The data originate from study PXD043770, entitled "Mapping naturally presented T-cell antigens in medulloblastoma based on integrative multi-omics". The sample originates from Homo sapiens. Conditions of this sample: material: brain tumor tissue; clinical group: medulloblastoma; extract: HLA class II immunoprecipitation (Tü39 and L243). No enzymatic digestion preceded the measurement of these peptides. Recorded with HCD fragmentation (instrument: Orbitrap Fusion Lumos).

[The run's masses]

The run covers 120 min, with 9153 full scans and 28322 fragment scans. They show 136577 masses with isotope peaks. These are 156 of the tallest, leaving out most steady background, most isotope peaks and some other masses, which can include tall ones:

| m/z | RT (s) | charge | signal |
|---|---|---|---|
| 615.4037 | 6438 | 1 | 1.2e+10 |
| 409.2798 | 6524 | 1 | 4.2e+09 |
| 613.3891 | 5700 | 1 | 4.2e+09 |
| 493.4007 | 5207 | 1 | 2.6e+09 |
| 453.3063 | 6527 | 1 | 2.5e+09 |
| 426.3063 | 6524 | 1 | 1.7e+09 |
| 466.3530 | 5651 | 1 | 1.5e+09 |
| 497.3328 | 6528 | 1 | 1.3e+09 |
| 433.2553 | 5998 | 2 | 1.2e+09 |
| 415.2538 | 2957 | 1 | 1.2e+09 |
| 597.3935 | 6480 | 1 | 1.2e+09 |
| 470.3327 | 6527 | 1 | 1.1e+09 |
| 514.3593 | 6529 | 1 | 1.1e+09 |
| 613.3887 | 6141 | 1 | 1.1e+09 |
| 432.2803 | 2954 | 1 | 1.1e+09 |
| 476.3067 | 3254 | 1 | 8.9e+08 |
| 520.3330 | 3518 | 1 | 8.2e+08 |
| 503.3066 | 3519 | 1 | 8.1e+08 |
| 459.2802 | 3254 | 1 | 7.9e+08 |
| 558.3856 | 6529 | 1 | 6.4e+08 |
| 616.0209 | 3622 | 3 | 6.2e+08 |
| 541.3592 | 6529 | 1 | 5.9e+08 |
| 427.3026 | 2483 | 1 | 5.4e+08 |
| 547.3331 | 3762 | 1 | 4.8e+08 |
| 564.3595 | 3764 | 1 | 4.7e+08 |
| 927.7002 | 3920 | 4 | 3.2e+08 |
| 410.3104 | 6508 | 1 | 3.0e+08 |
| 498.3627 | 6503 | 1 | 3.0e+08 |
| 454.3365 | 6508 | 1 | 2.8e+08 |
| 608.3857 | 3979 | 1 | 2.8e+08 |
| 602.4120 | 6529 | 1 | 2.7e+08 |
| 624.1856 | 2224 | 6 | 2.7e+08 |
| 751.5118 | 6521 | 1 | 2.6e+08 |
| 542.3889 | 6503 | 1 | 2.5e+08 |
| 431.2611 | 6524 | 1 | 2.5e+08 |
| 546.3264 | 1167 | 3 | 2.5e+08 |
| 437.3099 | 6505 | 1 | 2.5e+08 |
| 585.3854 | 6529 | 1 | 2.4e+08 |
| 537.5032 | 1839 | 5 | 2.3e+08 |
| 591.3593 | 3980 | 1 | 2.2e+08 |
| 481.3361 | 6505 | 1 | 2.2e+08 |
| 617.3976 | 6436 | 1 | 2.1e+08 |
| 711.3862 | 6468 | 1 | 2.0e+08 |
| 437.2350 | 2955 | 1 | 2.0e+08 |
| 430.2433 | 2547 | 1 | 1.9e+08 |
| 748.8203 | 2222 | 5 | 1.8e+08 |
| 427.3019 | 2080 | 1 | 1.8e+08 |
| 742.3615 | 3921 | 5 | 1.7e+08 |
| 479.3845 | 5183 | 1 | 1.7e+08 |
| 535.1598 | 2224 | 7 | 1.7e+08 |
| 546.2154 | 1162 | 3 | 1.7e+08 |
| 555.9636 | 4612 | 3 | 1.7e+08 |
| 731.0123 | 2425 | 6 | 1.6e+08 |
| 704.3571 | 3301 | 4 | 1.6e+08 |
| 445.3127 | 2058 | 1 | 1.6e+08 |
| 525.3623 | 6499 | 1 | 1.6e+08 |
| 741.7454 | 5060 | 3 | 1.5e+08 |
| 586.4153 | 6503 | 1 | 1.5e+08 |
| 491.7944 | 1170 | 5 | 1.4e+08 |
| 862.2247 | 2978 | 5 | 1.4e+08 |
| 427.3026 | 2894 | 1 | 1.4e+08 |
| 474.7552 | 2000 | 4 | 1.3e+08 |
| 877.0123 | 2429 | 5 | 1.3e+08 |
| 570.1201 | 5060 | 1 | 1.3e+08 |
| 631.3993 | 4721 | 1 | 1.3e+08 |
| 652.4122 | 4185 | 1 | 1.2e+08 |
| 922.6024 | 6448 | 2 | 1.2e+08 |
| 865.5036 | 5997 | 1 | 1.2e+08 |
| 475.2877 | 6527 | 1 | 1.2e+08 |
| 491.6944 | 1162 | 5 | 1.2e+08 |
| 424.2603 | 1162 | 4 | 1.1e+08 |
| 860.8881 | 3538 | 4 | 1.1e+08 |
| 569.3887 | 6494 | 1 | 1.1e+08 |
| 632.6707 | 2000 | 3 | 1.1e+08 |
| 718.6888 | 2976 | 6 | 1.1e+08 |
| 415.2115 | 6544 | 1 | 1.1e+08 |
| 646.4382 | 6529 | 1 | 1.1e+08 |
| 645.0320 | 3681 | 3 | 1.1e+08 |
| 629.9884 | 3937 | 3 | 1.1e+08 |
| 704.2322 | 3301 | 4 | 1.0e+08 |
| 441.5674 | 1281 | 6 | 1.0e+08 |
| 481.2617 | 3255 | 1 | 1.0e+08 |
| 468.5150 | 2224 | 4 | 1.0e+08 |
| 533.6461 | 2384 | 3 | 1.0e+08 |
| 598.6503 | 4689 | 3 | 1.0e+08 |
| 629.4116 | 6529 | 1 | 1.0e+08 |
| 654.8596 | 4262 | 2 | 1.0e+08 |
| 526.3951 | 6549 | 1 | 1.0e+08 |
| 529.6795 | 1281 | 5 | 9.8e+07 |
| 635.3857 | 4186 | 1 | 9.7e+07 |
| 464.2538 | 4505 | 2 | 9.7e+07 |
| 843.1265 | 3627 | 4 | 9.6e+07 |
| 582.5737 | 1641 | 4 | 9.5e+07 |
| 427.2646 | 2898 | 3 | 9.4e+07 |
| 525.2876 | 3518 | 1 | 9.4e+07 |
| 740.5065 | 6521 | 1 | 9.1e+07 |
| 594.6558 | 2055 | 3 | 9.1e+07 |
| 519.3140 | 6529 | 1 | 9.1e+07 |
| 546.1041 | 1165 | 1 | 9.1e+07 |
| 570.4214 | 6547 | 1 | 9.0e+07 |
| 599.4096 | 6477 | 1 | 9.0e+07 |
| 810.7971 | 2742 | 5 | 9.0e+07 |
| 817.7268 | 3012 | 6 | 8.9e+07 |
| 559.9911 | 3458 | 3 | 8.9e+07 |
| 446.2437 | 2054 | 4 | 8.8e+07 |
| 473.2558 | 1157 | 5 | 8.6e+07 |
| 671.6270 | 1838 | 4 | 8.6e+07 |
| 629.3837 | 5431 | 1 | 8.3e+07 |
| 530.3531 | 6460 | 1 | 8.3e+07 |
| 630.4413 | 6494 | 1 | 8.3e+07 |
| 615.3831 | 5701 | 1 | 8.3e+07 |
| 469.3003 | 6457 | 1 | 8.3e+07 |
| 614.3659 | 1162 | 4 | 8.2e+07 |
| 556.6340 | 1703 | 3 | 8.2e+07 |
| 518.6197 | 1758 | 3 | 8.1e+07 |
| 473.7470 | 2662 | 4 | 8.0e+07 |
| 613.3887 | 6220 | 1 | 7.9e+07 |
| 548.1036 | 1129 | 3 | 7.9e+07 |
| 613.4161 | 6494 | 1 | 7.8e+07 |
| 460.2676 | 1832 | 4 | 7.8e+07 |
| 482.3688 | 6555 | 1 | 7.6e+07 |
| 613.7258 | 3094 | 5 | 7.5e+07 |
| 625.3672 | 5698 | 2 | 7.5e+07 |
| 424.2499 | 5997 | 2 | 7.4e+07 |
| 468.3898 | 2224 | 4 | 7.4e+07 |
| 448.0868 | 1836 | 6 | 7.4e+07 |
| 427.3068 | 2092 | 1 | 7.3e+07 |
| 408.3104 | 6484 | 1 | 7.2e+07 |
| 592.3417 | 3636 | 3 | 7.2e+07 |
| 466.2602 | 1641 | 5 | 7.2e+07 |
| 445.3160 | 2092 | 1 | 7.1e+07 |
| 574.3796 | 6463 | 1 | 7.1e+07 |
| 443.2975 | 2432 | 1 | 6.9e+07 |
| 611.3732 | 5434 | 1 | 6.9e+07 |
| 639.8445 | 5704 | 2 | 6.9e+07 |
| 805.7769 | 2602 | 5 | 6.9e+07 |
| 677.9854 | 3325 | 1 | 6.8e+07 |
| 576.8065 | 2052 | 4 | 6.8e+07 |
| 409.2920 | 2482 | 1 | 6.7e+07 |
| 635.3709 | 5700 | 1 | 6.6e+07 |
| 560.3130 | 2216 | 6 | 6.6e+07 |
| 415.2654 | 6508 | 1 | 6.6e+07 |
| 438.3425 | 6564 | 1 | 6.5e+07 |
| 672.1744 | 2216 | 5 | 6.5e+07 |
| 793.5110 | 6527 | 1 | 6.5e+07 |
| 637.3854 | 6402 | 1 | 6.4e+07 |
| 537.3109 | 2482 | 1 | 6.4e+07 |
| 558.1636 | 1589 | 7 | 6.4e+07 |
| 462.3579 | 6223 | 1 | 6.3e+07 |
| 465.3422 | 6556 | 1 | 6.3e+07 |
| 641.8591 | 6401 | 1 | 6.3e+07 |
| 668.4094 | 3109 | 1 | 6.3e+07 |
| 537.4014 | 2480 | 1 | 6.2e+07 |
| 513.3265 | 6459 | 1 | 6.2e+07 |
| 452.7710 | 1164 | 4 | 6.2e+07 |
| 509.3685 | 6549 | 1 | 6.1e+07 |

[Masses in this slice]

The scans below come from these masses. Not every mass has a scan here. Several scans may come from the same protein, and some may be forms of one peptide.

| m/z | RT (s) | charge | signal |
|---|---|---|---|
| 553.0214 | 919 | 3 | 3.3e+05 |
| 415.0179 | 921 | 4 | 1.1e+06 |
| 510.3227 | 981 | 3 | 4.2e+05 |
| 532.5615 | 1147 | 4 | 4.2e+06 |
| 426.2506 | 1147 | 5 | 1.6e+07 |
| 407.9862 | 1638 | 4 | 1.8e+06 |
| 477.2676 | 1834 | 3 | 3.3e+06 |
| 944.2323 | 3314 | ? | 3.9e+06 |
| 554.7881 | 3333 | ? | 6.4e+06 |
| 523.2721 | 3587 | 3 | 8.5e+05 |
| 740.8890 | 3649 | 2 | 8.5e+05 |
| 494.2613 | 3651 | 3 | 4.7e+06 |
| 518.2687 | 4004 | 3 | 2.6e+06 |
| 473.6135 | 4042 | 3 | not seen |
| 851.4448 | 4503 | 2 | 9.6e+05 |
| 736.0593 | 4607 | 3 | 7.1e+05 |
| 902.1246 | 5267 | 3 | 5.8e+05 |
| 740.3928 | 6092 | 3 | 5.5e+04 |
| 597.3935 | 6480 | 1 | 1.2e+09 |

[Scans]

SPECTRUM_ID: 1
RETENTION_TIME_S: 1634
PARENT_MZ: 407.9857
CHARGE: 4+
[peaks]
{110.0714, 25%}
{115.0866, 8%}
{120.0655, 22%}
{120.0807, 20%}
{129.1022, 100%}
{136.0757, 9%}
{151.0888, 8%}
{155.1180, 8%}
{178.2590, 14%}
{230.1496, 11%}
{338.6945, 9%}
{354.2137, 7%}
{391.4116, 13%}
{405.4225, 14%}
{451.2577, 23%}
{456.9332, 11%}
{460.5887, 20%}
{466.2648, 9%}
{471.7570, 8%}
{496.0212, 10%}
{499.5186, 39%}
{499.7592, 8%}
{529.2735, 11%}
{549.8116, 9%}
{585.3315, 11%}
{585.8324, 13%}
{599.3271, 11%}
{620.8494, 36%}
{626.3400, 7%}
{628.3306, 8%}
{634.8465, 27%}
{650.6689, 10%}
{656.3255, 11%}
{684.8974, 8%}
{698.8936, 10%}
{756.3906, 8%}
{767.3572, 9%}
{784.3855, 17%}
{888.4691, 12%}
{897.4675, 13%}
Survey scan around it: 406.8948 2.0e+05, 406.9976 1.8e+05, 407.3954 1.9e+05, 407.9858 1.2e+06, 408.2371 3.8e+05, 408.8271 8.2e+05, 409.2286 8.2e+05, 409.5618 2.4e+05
Peptide call: KAATKIQASFRGHIT, 60%; or other, 40%
From: Neuromodulin (GAP43, P17677), if the peptide is right
Fragment matches:
| m/z | ion |
|---|---|
| 110.0714 | H immonium |
| 120.0655 | y1 |
| 120.0807 | F immonium |
| 354.2137 | b4-H2O |
| 466.2648 | b13+++ |
| 499.7592 | y9-H2O++ |
| 620.8494 | y11-NH3++ |
| 698.8936 | b13++ |
| 888.4691 | y8 |

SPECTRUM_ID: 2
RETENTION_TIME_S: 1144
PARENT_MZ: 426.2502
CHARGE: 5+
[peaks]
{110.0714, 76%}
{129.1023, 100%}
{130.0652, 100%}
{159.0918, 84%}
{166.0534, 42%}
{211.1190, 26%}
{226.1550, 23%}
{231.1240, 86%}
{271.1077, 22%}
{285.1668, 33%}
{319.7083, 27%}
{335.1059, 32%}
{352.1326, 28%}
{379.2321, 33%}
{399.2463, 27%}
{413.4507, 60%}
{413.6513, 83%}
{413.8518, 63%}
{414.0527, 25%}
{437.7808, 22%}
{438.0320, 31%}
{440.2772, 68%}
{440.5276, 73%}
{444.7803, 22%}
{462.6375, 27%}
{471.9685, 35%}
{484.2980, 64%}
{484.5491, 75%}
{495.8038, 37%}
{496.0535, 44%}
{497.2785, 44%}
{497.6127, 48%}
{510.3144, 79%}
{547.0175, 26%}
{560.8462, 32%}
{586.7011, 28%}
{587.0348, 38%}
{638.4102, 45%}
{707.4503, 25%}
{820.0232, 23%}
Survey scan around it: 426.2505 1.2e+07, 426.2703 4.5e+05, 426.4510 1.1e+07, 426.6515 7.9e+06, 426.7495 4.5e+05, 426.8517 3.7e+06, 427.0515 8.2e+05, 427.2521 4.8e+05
Peptide call: ARGPKKHLKRVAAPKHWM[Oxidation], 90%
From: Small ribosomal subunit protein eS4, X isoform (RPS4X, P62701) (or a close relative)
Fragment matches:
| m/z | ion |
|---|---|
| 110.0714 | H immonium |
| 159.0918 | W immonium |
| 166.0534 | y1 |
| 211.1190 | b2-NH3 |
| 285.1668 | b3 |
| 319.7083 | b6++ |
| 352.1326 | y2 |
| 379.2321 | b7-H2O++ |
| 413.4507 | parent-CH4SO^5 |
| 413.6513 | parent-CH4SO^5 iso1 |
| 413.8518 | parent-CH4SO^5 iso2 |
| 414.0527 | parent-CH4SO^5 iso3 |
| 444.7803 | b8++ |
| 471.9685 | b13+++ |
| 497.2785 | y12+++ |
| 497.6127 | y12+++ iso1 |
| 510.3144 | b5 |
| 547.0175 | b15+++ |
| 638.4102 | b6 |
| 707.4503 | b13++ |
| 820.0232 | b15++ |

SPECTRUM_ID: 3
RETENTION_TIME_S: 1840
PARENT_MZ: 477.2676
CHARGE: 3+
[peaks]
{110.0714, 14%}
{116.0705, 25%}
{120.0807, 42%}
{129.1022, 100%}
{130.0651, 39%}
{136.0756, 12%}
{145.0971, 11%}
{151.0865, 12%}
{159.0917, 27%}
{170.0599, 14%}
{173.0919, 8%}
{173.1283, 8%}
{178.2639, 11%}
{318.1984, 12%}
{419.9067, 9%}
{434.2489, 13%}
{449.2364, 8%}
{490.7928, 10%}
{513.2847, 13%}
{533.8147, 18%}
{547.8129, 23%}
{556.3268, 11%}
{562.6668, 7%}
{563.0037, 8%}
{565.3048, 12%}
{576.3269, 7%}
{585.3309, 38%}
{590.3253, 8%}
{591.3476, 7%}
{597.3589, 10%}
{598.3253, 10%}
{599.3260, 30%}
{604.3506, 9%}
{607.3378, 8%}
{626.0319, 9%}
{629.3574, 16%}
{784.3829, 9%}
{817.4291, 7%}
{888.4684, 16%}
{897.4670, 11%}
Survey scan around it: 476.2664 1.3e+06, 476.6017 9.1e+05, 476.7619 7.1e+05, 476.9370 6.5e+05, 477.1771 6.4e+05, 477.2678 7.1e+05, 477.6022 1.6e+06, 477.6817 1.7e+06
Peptide call: ATKIQASFRGHIT, 90%
From: Neuromodulin (GAP43, P17677)
Fragment matches:
| m/z | ion |
|---|---|
| 110.0714 | H immonium |
| 120.0807 | F immonium |
| 145.0971 | a2 |
| 173.0919 | b2 |
| 419.9067 | y11+++ |
| 565.3048 | y10++ |
| 590.3253 | b11-H2O++ |
| 599.3260 | b11++ |
| 629.3574 | y11++ |
| 817.4291 | y7 |
| 888.4684 | y8 |

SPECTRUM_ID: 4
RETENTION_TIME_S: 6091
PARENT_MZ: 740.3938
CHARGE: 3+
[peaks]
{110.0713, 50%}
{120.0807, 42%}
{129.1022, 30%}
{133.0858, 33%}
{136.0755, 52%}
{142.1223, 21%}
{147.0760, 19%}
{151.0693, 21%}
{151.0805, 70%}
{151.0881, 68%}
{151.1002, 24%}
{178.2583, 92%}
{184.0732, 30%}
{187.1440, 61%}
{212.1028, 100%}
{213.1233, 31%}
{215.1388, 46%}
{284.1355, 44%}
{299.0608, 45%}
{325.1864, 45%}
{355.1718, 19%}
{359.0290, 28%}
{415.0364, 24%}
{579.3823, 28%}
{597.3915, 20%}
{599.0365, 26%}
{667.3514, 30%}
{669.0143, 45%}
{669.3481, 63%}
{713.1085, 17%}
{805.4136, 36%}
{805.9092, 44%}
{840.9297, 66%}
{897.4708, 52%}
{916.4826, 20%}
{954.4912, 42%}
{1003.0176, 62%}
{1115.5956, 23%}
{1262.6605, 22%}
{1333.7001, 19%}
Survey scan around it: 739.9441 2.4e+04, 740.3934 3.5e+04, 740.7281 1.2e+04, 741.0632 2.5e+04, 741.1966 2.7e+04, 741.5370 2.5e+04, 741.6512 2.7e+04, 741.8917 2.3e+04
Peptide call: ITPNLAEFAFSLYRQLAHQ, 99%
From: Alpha-1-antitrypsin (SERPINA1, P01009)
Fragment matches:
| m/z | ion |
|---|---|
| 110.0713 | H immonium |
| 120.0807 | F immonium |
| 136.0755 | Y immonium |
| 147.0760 | y1 |
| 187.1440 | a2 |
| 212.1028 | internal PN |
| 215.1388 | b2 |
| 284.1355 | y2 |
| 325.1864 | internal PNL |
| 355.1718 | y3 |
| 667.3514 | y11++ |
| 669.0143 | y17+++ |
| 669.3481 | y17+++ iso1 |
| 805.4136 | y13++ |
| 805.9092 | y13++ iso1 |
| 840.9297 | y14++ |
| 897.4708 | y15++ |
| 954.4912 | y16++ |
| 1003.0176 | y17++ |
| 1115.5956 | y9 |
| 1262.6605 | y10 |
| 1333.7001 | y11 |

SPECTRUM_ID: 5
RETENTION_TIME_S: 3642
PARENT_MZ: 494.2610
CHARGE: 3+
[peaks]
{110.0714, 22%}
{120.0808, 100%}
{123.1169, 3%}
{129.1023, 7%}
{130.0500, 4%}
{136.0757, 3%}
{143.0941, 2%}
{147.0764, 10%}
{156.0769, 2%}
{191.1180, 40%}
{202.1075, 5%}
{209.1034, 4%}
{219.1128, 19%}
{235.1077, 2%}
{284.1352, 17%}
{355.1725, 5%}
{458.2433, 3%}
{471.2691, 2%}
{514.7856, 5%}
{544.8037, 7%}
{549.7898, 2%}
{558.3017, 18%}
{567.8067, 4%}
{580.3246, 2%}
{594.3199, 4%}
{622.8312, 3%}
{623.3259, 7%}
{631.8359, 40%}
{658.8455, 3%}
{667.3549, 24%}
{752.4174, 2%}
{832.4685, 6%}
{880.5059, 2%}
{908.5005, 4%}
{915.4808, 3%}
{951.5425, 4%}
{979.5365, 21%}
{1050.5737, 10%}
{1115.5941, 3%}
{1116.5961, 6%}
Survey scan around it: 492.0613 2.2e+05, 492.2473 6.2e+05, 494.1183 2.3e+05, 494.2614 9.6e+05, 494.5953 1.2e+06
Relative to scan 4, the neutral mass is about 738.40 Da lighter. Recurring here: that scan's y1, y2, y3, y9 and y11++.
Peptide call: FAFSLYRQLAHQ, 99%
From: Alpha-1-antitrypsin (SERPINA1, P01009)
Fragment matches:
| m/z | ion |
|---|---|
| 110.0714 | H immonium |
| 120.0808 | F immonium |
| 130.0500 | y1-NH3 |
| 136.0757 | Y immonium |
| 147.0764 | y1 |
| 191.1180 | a2 |
| 209.1034 | internal AH |
| 219.1128 | b2 |
| 235.1077 | internal FS |
| 284.1352 | y2 |
| 355.1725 | y3 |
| 458.2433 | y7++ |
| 514.7856 | y8++ |
| 549.7898 | y9-NH3++ |
| 558.3017 | y9++ |
| 622.8312 | y10-H2O++ |
| 623.3259 | y10-NH3++ |
| 631.8359 | y10++ |
| 658.8455 | b11-H2O++ |
| 667.3549 | y11++ |
| 752.4174 | y6 |
| 915.4808 | y7 |
| 1115.5941 | y9 |

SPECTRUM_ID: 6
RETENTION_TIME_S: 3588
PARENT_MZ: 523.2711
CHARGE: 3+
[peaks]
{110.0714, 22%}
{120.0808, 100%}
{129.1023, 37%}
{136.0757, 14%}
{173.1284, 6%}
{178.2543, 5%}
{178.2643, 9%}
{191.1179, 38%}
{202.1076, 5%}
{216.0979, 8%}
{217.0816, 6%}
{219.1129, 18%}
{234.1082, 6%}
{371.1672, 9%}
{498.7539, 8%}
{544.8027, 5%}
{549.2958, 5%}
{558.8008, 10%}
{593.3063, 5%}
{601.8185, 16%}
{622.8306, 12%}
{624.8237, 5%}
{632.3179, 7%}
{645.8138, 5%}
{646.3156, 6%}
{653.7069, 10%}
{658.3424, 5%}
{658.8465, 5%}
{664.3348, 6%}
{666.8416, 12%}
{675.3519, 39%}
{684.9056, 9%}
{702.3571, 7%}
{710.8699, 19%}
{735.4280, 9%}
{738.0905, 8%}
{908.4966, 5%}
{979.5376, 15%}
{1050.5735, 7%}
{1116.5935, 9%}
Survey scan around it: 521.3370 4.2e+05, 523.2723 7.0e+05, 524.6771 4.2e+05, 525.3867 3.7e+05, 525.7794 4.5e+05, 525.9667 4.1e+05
Against scan 5, this peptide measures about 87.03 Da heavier. Recurring here: that scan's b2. Shifted by that mass, divided by the ion's charge: that scan's y1 to 234.1082 (y2 here), y2 to 371.1672 (y3 here), y9++ to 601.8185 (y10++ here), y10++ to 675.3519 (y11++ here), y11++ to 710.8699 (y12++ here).
Peptide call: FAFSLYRQLAHQS, 90%
From: Alpha-1-antitrypsin (SERPINA1, P01009)
Fragment matches:
| m/z | ion |
|---|---|
| 110.0714 | H immonium |
| 120.0808 | F immonium |
| 136.0757 | Y immonium |
| 191.1179 | a2 |
| 216.0979 | y2-H2O |
| 217.0816 | y2-NH3 |
| 219.1129 | b2 |
| 234.1082 | y2 |
| 371.1672 | y3 |
| 498.7539 | b8-NH3++ |
| 549.2958 | y9-H2O++ |
| 593.3063 | y10-NH3++ |
| 601.8185 | y10++ |
| 658.8465 | b11-H2O++ |
| 666.8416 | y11-NH3++ |
| 675.3519 | y11++ |
| 702.3571 | y12-NH3++ |
| 710.8699 | y12++ |

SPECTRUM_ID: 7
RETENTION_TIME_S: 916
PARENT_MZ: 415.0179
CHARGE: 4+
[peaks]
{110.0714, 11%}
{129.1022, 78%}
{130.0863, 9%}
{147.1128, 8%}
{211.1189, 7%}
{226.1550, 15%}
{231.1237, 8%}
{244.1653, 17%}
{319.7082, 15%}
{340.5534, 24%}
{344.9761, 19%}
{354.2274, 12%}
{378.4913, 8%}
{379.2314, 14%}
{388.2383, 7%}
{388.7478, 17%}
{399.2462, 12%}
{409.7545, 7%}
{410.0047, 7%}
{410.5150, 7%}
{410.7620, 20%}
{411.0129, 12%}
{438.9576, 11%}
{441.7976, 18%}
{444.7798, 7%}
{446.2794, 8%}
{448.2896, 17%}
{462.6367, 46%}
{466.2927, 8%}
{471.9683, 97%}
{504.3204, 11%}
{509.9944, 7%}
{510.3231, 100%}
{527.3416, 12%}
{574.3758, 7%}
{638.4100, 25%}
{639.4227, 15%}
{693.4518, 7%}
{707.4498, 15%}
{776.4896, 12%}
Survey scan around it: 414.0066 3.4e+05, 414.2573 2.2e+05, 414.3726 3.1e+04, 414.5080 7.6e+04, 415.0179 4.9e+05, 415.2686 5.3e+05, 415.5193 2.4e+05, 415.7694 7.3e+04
Relative to scan 2, this peptide measures about 470.17 Da lighter. The peaks in common include that scan's b6, b6++, b8++, b13++ and b13+++. Moved by the same mass, divided by the ion's charge: that scan's y12+++ to 340.5534 (y9+++ here).
Peptide call: ARGPKKHLKRVAAPK, 99%
From: Small ribosomal subunit protein eS4, X isoform (RPS4X, P62701) (or a close relative)
Fragment matches:
| m/z | ion |
|---|---|
| 110.0714 | H immonium |
| 129.1022 | y1-H2O |
| 130.0863 | y1-NH3 |
| 147.1128 | y1 |
| 211.1189 | b2-NH3 |
| 226.1550 | y2-H2O |
| 244.1653 | y2 |
| 319.7082 | b6++ |
| 340.5534 | y9+++ |
| 379.2314 | b7-H2O++ |
| 388.2383 | b7++ |
| 410.5150 | parent-H2O++++ |
| 410.7620 | parent-NH3++++ |
| 411.0129 | parent-NH3++++ iso1 |
| 441.7976 | y8++ |
| 444.7798 | b8++ |
| 448.2896 | b12+++ |
| 471.9683 | b13+++ |
| 504.3204 | b14+++ |
| 574.3758 | y10++ |
| 638.4100 | b6 |
| 707.4498 | b13++ |

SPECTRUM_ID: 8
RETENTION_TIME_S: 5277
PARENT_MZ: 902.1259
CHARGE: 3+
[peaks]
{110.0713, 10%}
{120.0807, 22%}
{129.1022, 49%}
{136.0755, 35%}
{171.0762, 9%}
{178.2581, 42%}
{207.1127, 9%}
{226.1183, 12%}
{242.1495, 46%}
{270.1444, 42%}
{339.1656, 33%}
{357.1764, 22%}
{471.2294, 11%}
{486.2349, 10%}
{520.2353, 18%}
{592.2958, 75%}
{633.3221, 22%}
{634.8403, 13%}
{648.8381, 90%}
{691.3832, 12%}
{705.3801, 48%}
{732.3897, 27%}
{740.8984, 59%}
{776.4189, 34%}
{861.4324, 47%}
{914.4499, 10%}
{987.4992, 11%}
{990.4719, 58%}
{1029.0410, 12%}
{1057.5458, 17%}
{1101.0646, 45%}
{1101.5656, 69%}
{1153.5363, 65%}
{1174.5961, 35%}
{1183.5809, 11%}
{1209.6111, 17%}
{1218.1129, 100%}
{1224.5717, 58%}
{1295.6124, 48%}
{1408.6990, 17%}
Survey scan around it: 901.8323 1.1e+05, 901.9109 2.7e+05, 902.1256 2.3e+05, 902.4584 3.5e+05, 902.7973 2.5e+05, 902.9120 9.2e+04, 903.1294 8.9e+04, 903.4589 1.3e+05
Peptide call: [Acetyl]-AGVSFSGHRLELLAAYEEVIREES, 99%
From: Drebrin (DBN1, Q16643)
Fragment matches:
| m/z | ion |
|---|---|
| 110.0713 | H immonium |
| 120.0807 | F immonium |
| 136.0755 | Y immonium |
| 171.0762 | b2 |
| 242.1495 | a3 |
| 270.1444 | b3 |
| 339.1656 | b4-H2O |
| 357.1764 | b4 |
| 471.2294 | b9++ |
| 486.2349 | b5-H2O |
| 520.2353 | y4 |
| 592.2958 | b11++ |
| 633.3221 | y5 |
| 648.8381 | b12++ |
| 705.3801 | b13++ |
| 732.3897 | y6 |
| 740.8984 | b14++ |
| 776.4189 | b15++ |
| 861.4324 | y7 |
| 990.4719 | y8 |
| 1029.0410 | y17++ |
| 1057.5458 | y18++ |
| 1101.0646 | y19++ |
| 1101.5656 | y19++ iso1 |
| 1153.5363 | y9 |
| 1174.5961 | y20++ |
| 1183.5809 | b11 |
| 1218.1129 | y21++ |
| 1224.5717 | y10 |
| 1295.6124 | y11 |
| 1408.6990 | y12 |

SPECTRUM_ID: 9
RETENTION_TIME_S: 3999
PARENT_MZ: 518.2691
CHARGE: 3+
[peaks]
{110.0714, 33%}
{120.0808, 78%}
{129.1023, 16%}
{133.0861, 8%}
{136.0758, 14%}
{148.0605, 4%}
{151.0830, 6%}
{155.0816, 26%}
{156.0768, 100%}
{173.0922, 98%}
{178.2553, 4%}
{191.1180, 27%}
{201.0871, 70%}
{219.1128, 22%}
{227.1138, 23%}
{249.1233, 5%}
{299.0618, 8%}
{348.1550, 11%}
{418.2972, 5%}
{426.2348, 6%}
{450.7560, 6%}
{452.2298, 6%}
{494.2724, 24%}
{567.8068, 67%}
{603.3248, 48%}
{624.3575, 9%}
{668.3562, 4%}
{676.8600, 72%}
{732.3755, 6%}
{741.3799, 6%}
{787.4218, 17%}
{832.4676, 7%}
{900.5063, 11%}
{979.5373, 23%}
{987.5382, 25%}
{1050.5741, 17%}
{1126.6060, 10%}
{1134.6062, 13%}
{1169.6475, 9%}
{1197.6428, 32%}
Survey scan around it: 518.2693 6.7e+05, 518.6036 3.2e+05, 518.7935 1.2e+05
Peptide call: AEFAFSLYRQLAH, 99%
From: Alpha-1-antitrypsin (SERPINA1, P01009)
Fragment matches:
| m/z | ion |
|---|---|
| 110.0714 | H immonium |
| 120.0808 | F immonium |
| 136.0758 | Y immonium |
| 156.0768 | y1 |
| 173.0922 | a2 |
| 191.1180 | internal FA-CO |
| 201.0871 | b2 |
| 219.1128 | internal FA |
| 227.1138 | y2 |
| 348.1550 | b3 |
| 450.7560 | y7++ |
| 494.2724 | y8++ |
| 567.8068 | y9++ |
| 603.3248 | y10++ |
| 624.3575 | y5 |
| 676.8600 | y11++ |
| 732.3755 | y12-H2O++ |
| 741.3799 | y12++ |
| 787.4218 | y6 |
| 900.5063 | y7 |
| 987.5382 | y8 |
| 1134.6062 | y9 |

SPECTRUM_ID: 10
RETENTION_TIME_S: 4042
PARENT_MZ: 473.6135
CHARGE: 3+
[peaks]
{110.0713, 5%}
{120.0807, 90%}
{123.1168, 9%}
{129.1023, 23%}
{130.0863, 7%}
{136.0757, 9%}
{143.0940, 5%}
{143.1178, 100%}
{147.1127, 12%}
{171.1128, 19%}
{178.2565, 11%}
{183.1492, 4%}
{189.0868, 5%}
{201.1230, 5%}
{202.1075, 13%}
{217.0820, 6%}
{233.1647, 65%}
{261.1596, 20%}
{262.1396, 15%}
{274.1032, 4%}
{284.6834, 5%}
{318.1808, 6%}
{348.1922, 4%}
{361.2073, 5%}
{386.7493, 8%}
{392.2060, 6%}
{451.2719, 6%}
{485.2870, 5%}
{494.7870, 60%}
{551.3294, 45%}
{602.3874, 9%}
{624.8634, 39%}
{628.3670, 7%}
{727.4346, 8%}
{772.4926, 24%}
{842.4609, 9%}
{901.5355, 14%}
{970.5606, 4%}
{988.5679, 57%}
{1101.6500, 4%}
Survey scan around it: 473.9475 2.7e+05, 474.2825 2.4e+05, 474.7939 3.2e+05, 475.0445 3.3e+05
Peptide call: GLFLSEGLKLVDK, 99%
From: Alpha-1-antitrypsin (SERPINA1, P01009)
Fragment matches:
| m/z | ion |
|---|---|
| 120.0807 | F immonium |
| 129.1023 | y1-H2O |
| 130.0863 | y1-NH3 |
| 143.1178 | a2 |
| 147.1127 | y1 |
| 171.1128 | b2 |
| 189.0868 | internal SE-CO |
| 201.1230 | internal LS |
| 217.0820 | internal SE |
| 233.1647 | internal LF-CO |
| 261.1596 | internal LF |
| 262.1396 | y2 |
| 274.1032 | internal SEG |
| 318.1808 | b3 |
| 348.1922 | internal FLS |
| 361.2073 | y3 |
| 386.7493 | y7++ |
| 451.2719 | y8++ |
| 494.7870 | y9++ |
| 551.3294 | y10++ |
| 602.3874 | y5 |
| 624.8634 | y11++ |
| 772.4926 | y7 |
| 901.5355 | y8 |
| 970.5606 | y9-H2O |
| 988.5679 | y9 |
| 1101.6500 | y10 |

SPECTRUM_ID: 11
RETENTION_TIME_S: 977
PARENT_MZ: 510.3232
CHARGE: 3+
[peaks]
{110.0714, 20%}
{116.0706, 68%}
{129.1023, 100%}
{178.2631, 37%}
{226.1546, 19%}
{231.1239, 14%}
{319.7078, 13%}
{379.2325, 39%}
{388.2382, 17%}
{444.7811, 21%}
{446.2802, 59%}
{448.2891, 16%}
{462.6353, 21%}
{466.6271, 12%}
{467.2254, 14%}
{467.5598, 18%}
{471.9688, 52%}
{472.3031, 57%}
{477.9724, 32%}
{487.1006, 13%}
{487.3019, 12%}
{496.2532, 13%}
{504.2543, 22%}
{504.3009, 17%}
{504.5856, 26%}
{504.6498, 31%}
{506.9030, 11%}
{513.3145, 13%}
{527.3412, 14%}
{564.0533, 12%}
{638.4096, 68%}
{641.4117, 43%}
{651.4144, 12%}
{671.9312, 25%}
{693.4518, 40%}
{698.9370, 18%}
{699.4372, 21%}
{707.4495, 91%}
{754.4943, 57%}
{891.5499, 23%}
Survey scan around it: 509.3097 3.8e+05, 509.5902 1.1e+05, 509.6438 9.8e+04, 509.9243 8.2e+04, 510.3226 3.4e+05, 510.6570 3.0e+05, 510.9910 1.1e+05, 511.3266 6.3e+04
Relative to scan 7, the neutral mass is about 128.09 Da lighter. Recurring here: scan 7's b6, b6++, b7++, b8++ and b13++. Shifted by that mass: scan 7's y2 to 116.0706 (y1 here).
Peptide call: ARGPKKHLKRVAAP, 99%
From: Small ribosomal subunit protein eS4, X isoform (RPS4X, P62701) (or a close relative)
Fragment matches:
| m/z | ion |
|---|---|
| 110.0714 | H immonium |
| 116.0706 | y1 |
| 226.1546 | internal PK |
| 319.7078 | b6++ |
| 379.2325 | b7-H2O++ |
| 388.2382 | b7++ |
| 444.7811 | b8++ |
| 446.2802 | y8++ |
| 504.6498 | parent-NH3+++ |
| 513.3145 | y5 |
| 638.4096 | b6 |
| 641.4117 | y6 |
| 651.4144 | y12++ |
| 671.9312 | b12++ |
| 698.9370 | b13-NH3++ |
| 699.4372 | b13-NH3++ iso1 |
| 707.4495 | b13++ |
| 754.4943 | y7 |
| 891.5499 | y8 |

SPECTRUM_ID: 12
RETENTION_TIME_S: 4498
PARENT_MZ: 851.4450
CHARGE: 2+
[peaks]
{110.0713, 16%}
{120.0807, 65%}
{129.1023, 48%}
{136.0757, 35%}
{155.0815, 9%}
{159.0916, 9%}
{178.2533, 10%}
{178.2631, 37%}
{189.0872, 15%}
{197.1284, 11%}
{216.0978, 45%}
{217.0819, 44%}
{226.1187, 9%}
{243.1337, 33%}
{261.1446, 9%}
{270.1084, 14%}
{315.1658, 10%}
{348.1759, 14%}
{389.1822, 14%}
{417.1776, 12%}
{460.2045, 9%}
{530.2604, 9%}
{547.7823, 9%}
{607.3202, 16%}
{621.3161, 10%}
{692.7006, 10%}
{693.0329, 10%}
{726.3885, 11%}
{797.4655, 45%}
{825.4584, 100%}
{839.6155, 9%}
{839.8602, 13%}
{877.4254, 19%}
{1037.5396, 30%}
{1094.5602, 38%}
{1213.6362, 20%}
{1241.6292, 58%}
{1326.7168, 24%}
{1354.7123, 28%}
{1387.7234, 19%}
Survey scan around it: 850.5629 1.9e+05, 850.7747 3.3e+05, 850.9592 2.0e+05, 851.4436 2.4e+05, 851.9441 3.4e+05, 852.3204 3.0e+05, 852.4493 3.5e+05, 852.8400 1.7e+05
Peptide call: TNVPRASVPDGFLSEL, 99%
From: Macrophage migration inhibitory factor (MIF, P14174)
Fragment matches:
| m/z | ion |
|---|---|
| 120.0807 | F immonium |
| 189.0872 | internal SE-CO |
| 197.1284 | internal VP |
| 216.0978 | b2 |
| 217.0819 | internal SE |
| 243.1337 | y2-H2O |
| 261.1446 | y2 |
| 270.1084 | internal PDG |
| 315.1658 | b3 |
| 348.1759 | y3 |
| 417.1776 | internal PDGF |
| 530.2604 | internal PDGFL |
| 547.7823 | b11++ |
| 621.3161 | b12++ |
| 726.3885 | b7 |
| 797.4655 | a8 |
| 825.4584 | b8 |
| 877.4254 | y8 |
| 1037.5396 | b10 |
| 1094.5602 | b11 |
| 1213.6362 | a12 |
| 1241.6292 | b12 |
| 1326.7168 | a13 |
| 1354.7123 | b13 |
| 1387.7234 | y13 |

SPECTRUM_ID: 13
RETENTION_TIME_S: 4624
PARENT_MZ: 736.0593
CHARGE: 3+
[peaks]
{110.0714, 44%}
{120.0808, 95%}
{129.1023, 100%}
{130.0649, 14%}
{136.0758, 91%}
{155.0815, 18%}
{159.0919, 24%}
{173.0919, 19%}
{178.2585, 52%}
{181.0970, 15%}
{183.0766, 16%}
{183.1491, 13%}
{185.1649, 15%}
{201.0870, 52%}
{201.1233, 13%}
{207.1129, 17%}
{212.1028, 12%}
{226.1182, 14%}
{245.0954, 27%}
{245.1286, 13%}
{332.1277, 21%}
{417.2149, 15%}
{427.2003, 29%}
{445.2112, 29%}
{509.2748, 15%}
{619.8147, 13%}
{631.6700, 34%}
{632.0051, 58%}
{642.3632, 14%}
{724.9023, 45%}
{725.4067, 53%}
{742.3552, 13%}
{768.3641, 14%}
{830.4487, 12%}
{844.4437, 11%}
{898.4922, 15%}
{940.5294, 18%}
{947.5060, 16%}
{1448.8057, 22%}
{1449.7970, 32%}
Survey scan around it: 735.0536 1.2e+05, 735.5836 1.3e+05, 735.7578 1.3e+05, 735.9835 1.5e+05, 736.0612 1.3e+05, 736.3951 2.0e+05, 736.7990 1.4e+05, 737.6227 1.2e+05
Peptide call: EAIPM[Oxidation]SIPPEVKFNKPFVF, 60%; or other, 40%
From: Alpha-1-antitrypsin (SERPINA1, P01009), if the peptide is right
Fragment matches:
| m/z | ion |
|---|---|
| 120.0808 | F immonium |
| 173.0919 | a2 |
| 183.0766 | b2-H2O |
| 201.0870 | b2 |
| 332.1277 | internal PM[Oxidation]S |
| 445.2112 | internal IPM[Oxidation]S |
| 509.2748 | y4 |
| 631.6700 | y16+++ |
| 632.0051 | y16+++ iso1 |
| 724.9023 | y12++ |
| 725.4067 | y12++ iso1 |
| 898.4922 | y7 |
| 1448.8057 | y12 |
| 1449.7970 | y12 iso1 |

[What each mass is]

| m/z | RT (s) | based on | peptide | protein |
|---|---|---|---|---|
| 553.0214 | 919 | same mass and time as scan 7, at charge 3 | ARGPKKHLKRVAAPK | RPS4X (or a close relative) |
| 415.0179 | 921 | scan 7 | ARGPKKHLKRVAAPK | RPS4X (or a close relative) |
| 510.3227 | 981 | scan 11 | ARGPKKHLKRVAAP | RPS4X (or a close relative) |
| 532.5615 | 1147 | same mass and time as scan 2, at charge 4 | ARGPKKHLKRVAAPKHWM[Oxidation] | RPS4X (or a close relative) |
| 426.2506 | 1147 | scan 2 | ARGPKKHLKRVAAPKHWM[Oxidation] | RPS4X (or a close relative) |
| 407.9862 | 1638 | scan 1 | KAATKIQASFRGHIT (uncertain) | GAP43, if the peptide is right |
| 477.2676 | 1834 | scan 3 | ATKIQASFRGHIT | GAP43 |
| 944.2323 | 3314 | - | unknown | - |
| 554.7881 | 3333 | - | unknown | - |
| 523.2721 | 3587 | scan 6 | FAFSLYRQLAHQS | SERPINA1 |
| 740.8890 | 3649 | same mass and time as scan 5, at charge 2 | FAFSLYRQLAHQ | SERPINA1 |
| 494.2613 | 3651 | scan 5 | FAFSLYRQLAHQ | SERPINA1 |
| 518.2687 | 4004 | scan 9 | AEFAFSLYRQLAH | SERPINA1 |
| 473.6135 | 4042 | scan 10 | GLFLSEGLKLVDK | SERPINA1 |
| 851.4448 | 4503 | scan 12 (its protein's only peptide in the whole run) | TNVPRASVPDGFLSEL | MIF (rests on one peptide) |
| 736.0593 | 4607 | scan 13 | EAIPM[Oxidation]SIPPEVKFNKPFVF (uncertain) | SERPINA1, if the peptide is right |
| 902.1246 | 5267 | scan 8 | [Acetyl]-AGVSFSGHRLELLAAYEEVIREES | DBN1 |
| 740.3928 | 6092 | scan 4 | ITPNLAEFAFSLYRQLAHQ | SERPINA1 |
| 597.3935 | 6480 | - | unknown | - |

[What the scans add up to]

- Scans 2, 7 and 11: 3 peptides of Small ribosomal subunit protein eS4, X isoform (RPS4X, P62701). These scans cover residues 2-19 of its 263 residues. Each could also come from a close relative.
- Scans 4, 5, 6, 9 and 10: 5 peptides of Alpha-1-antitrypsin (SERPINA1, P01009). These scans cover residues 50-69 and 141-153 of its 418 residues. Scan 13 may belong here too.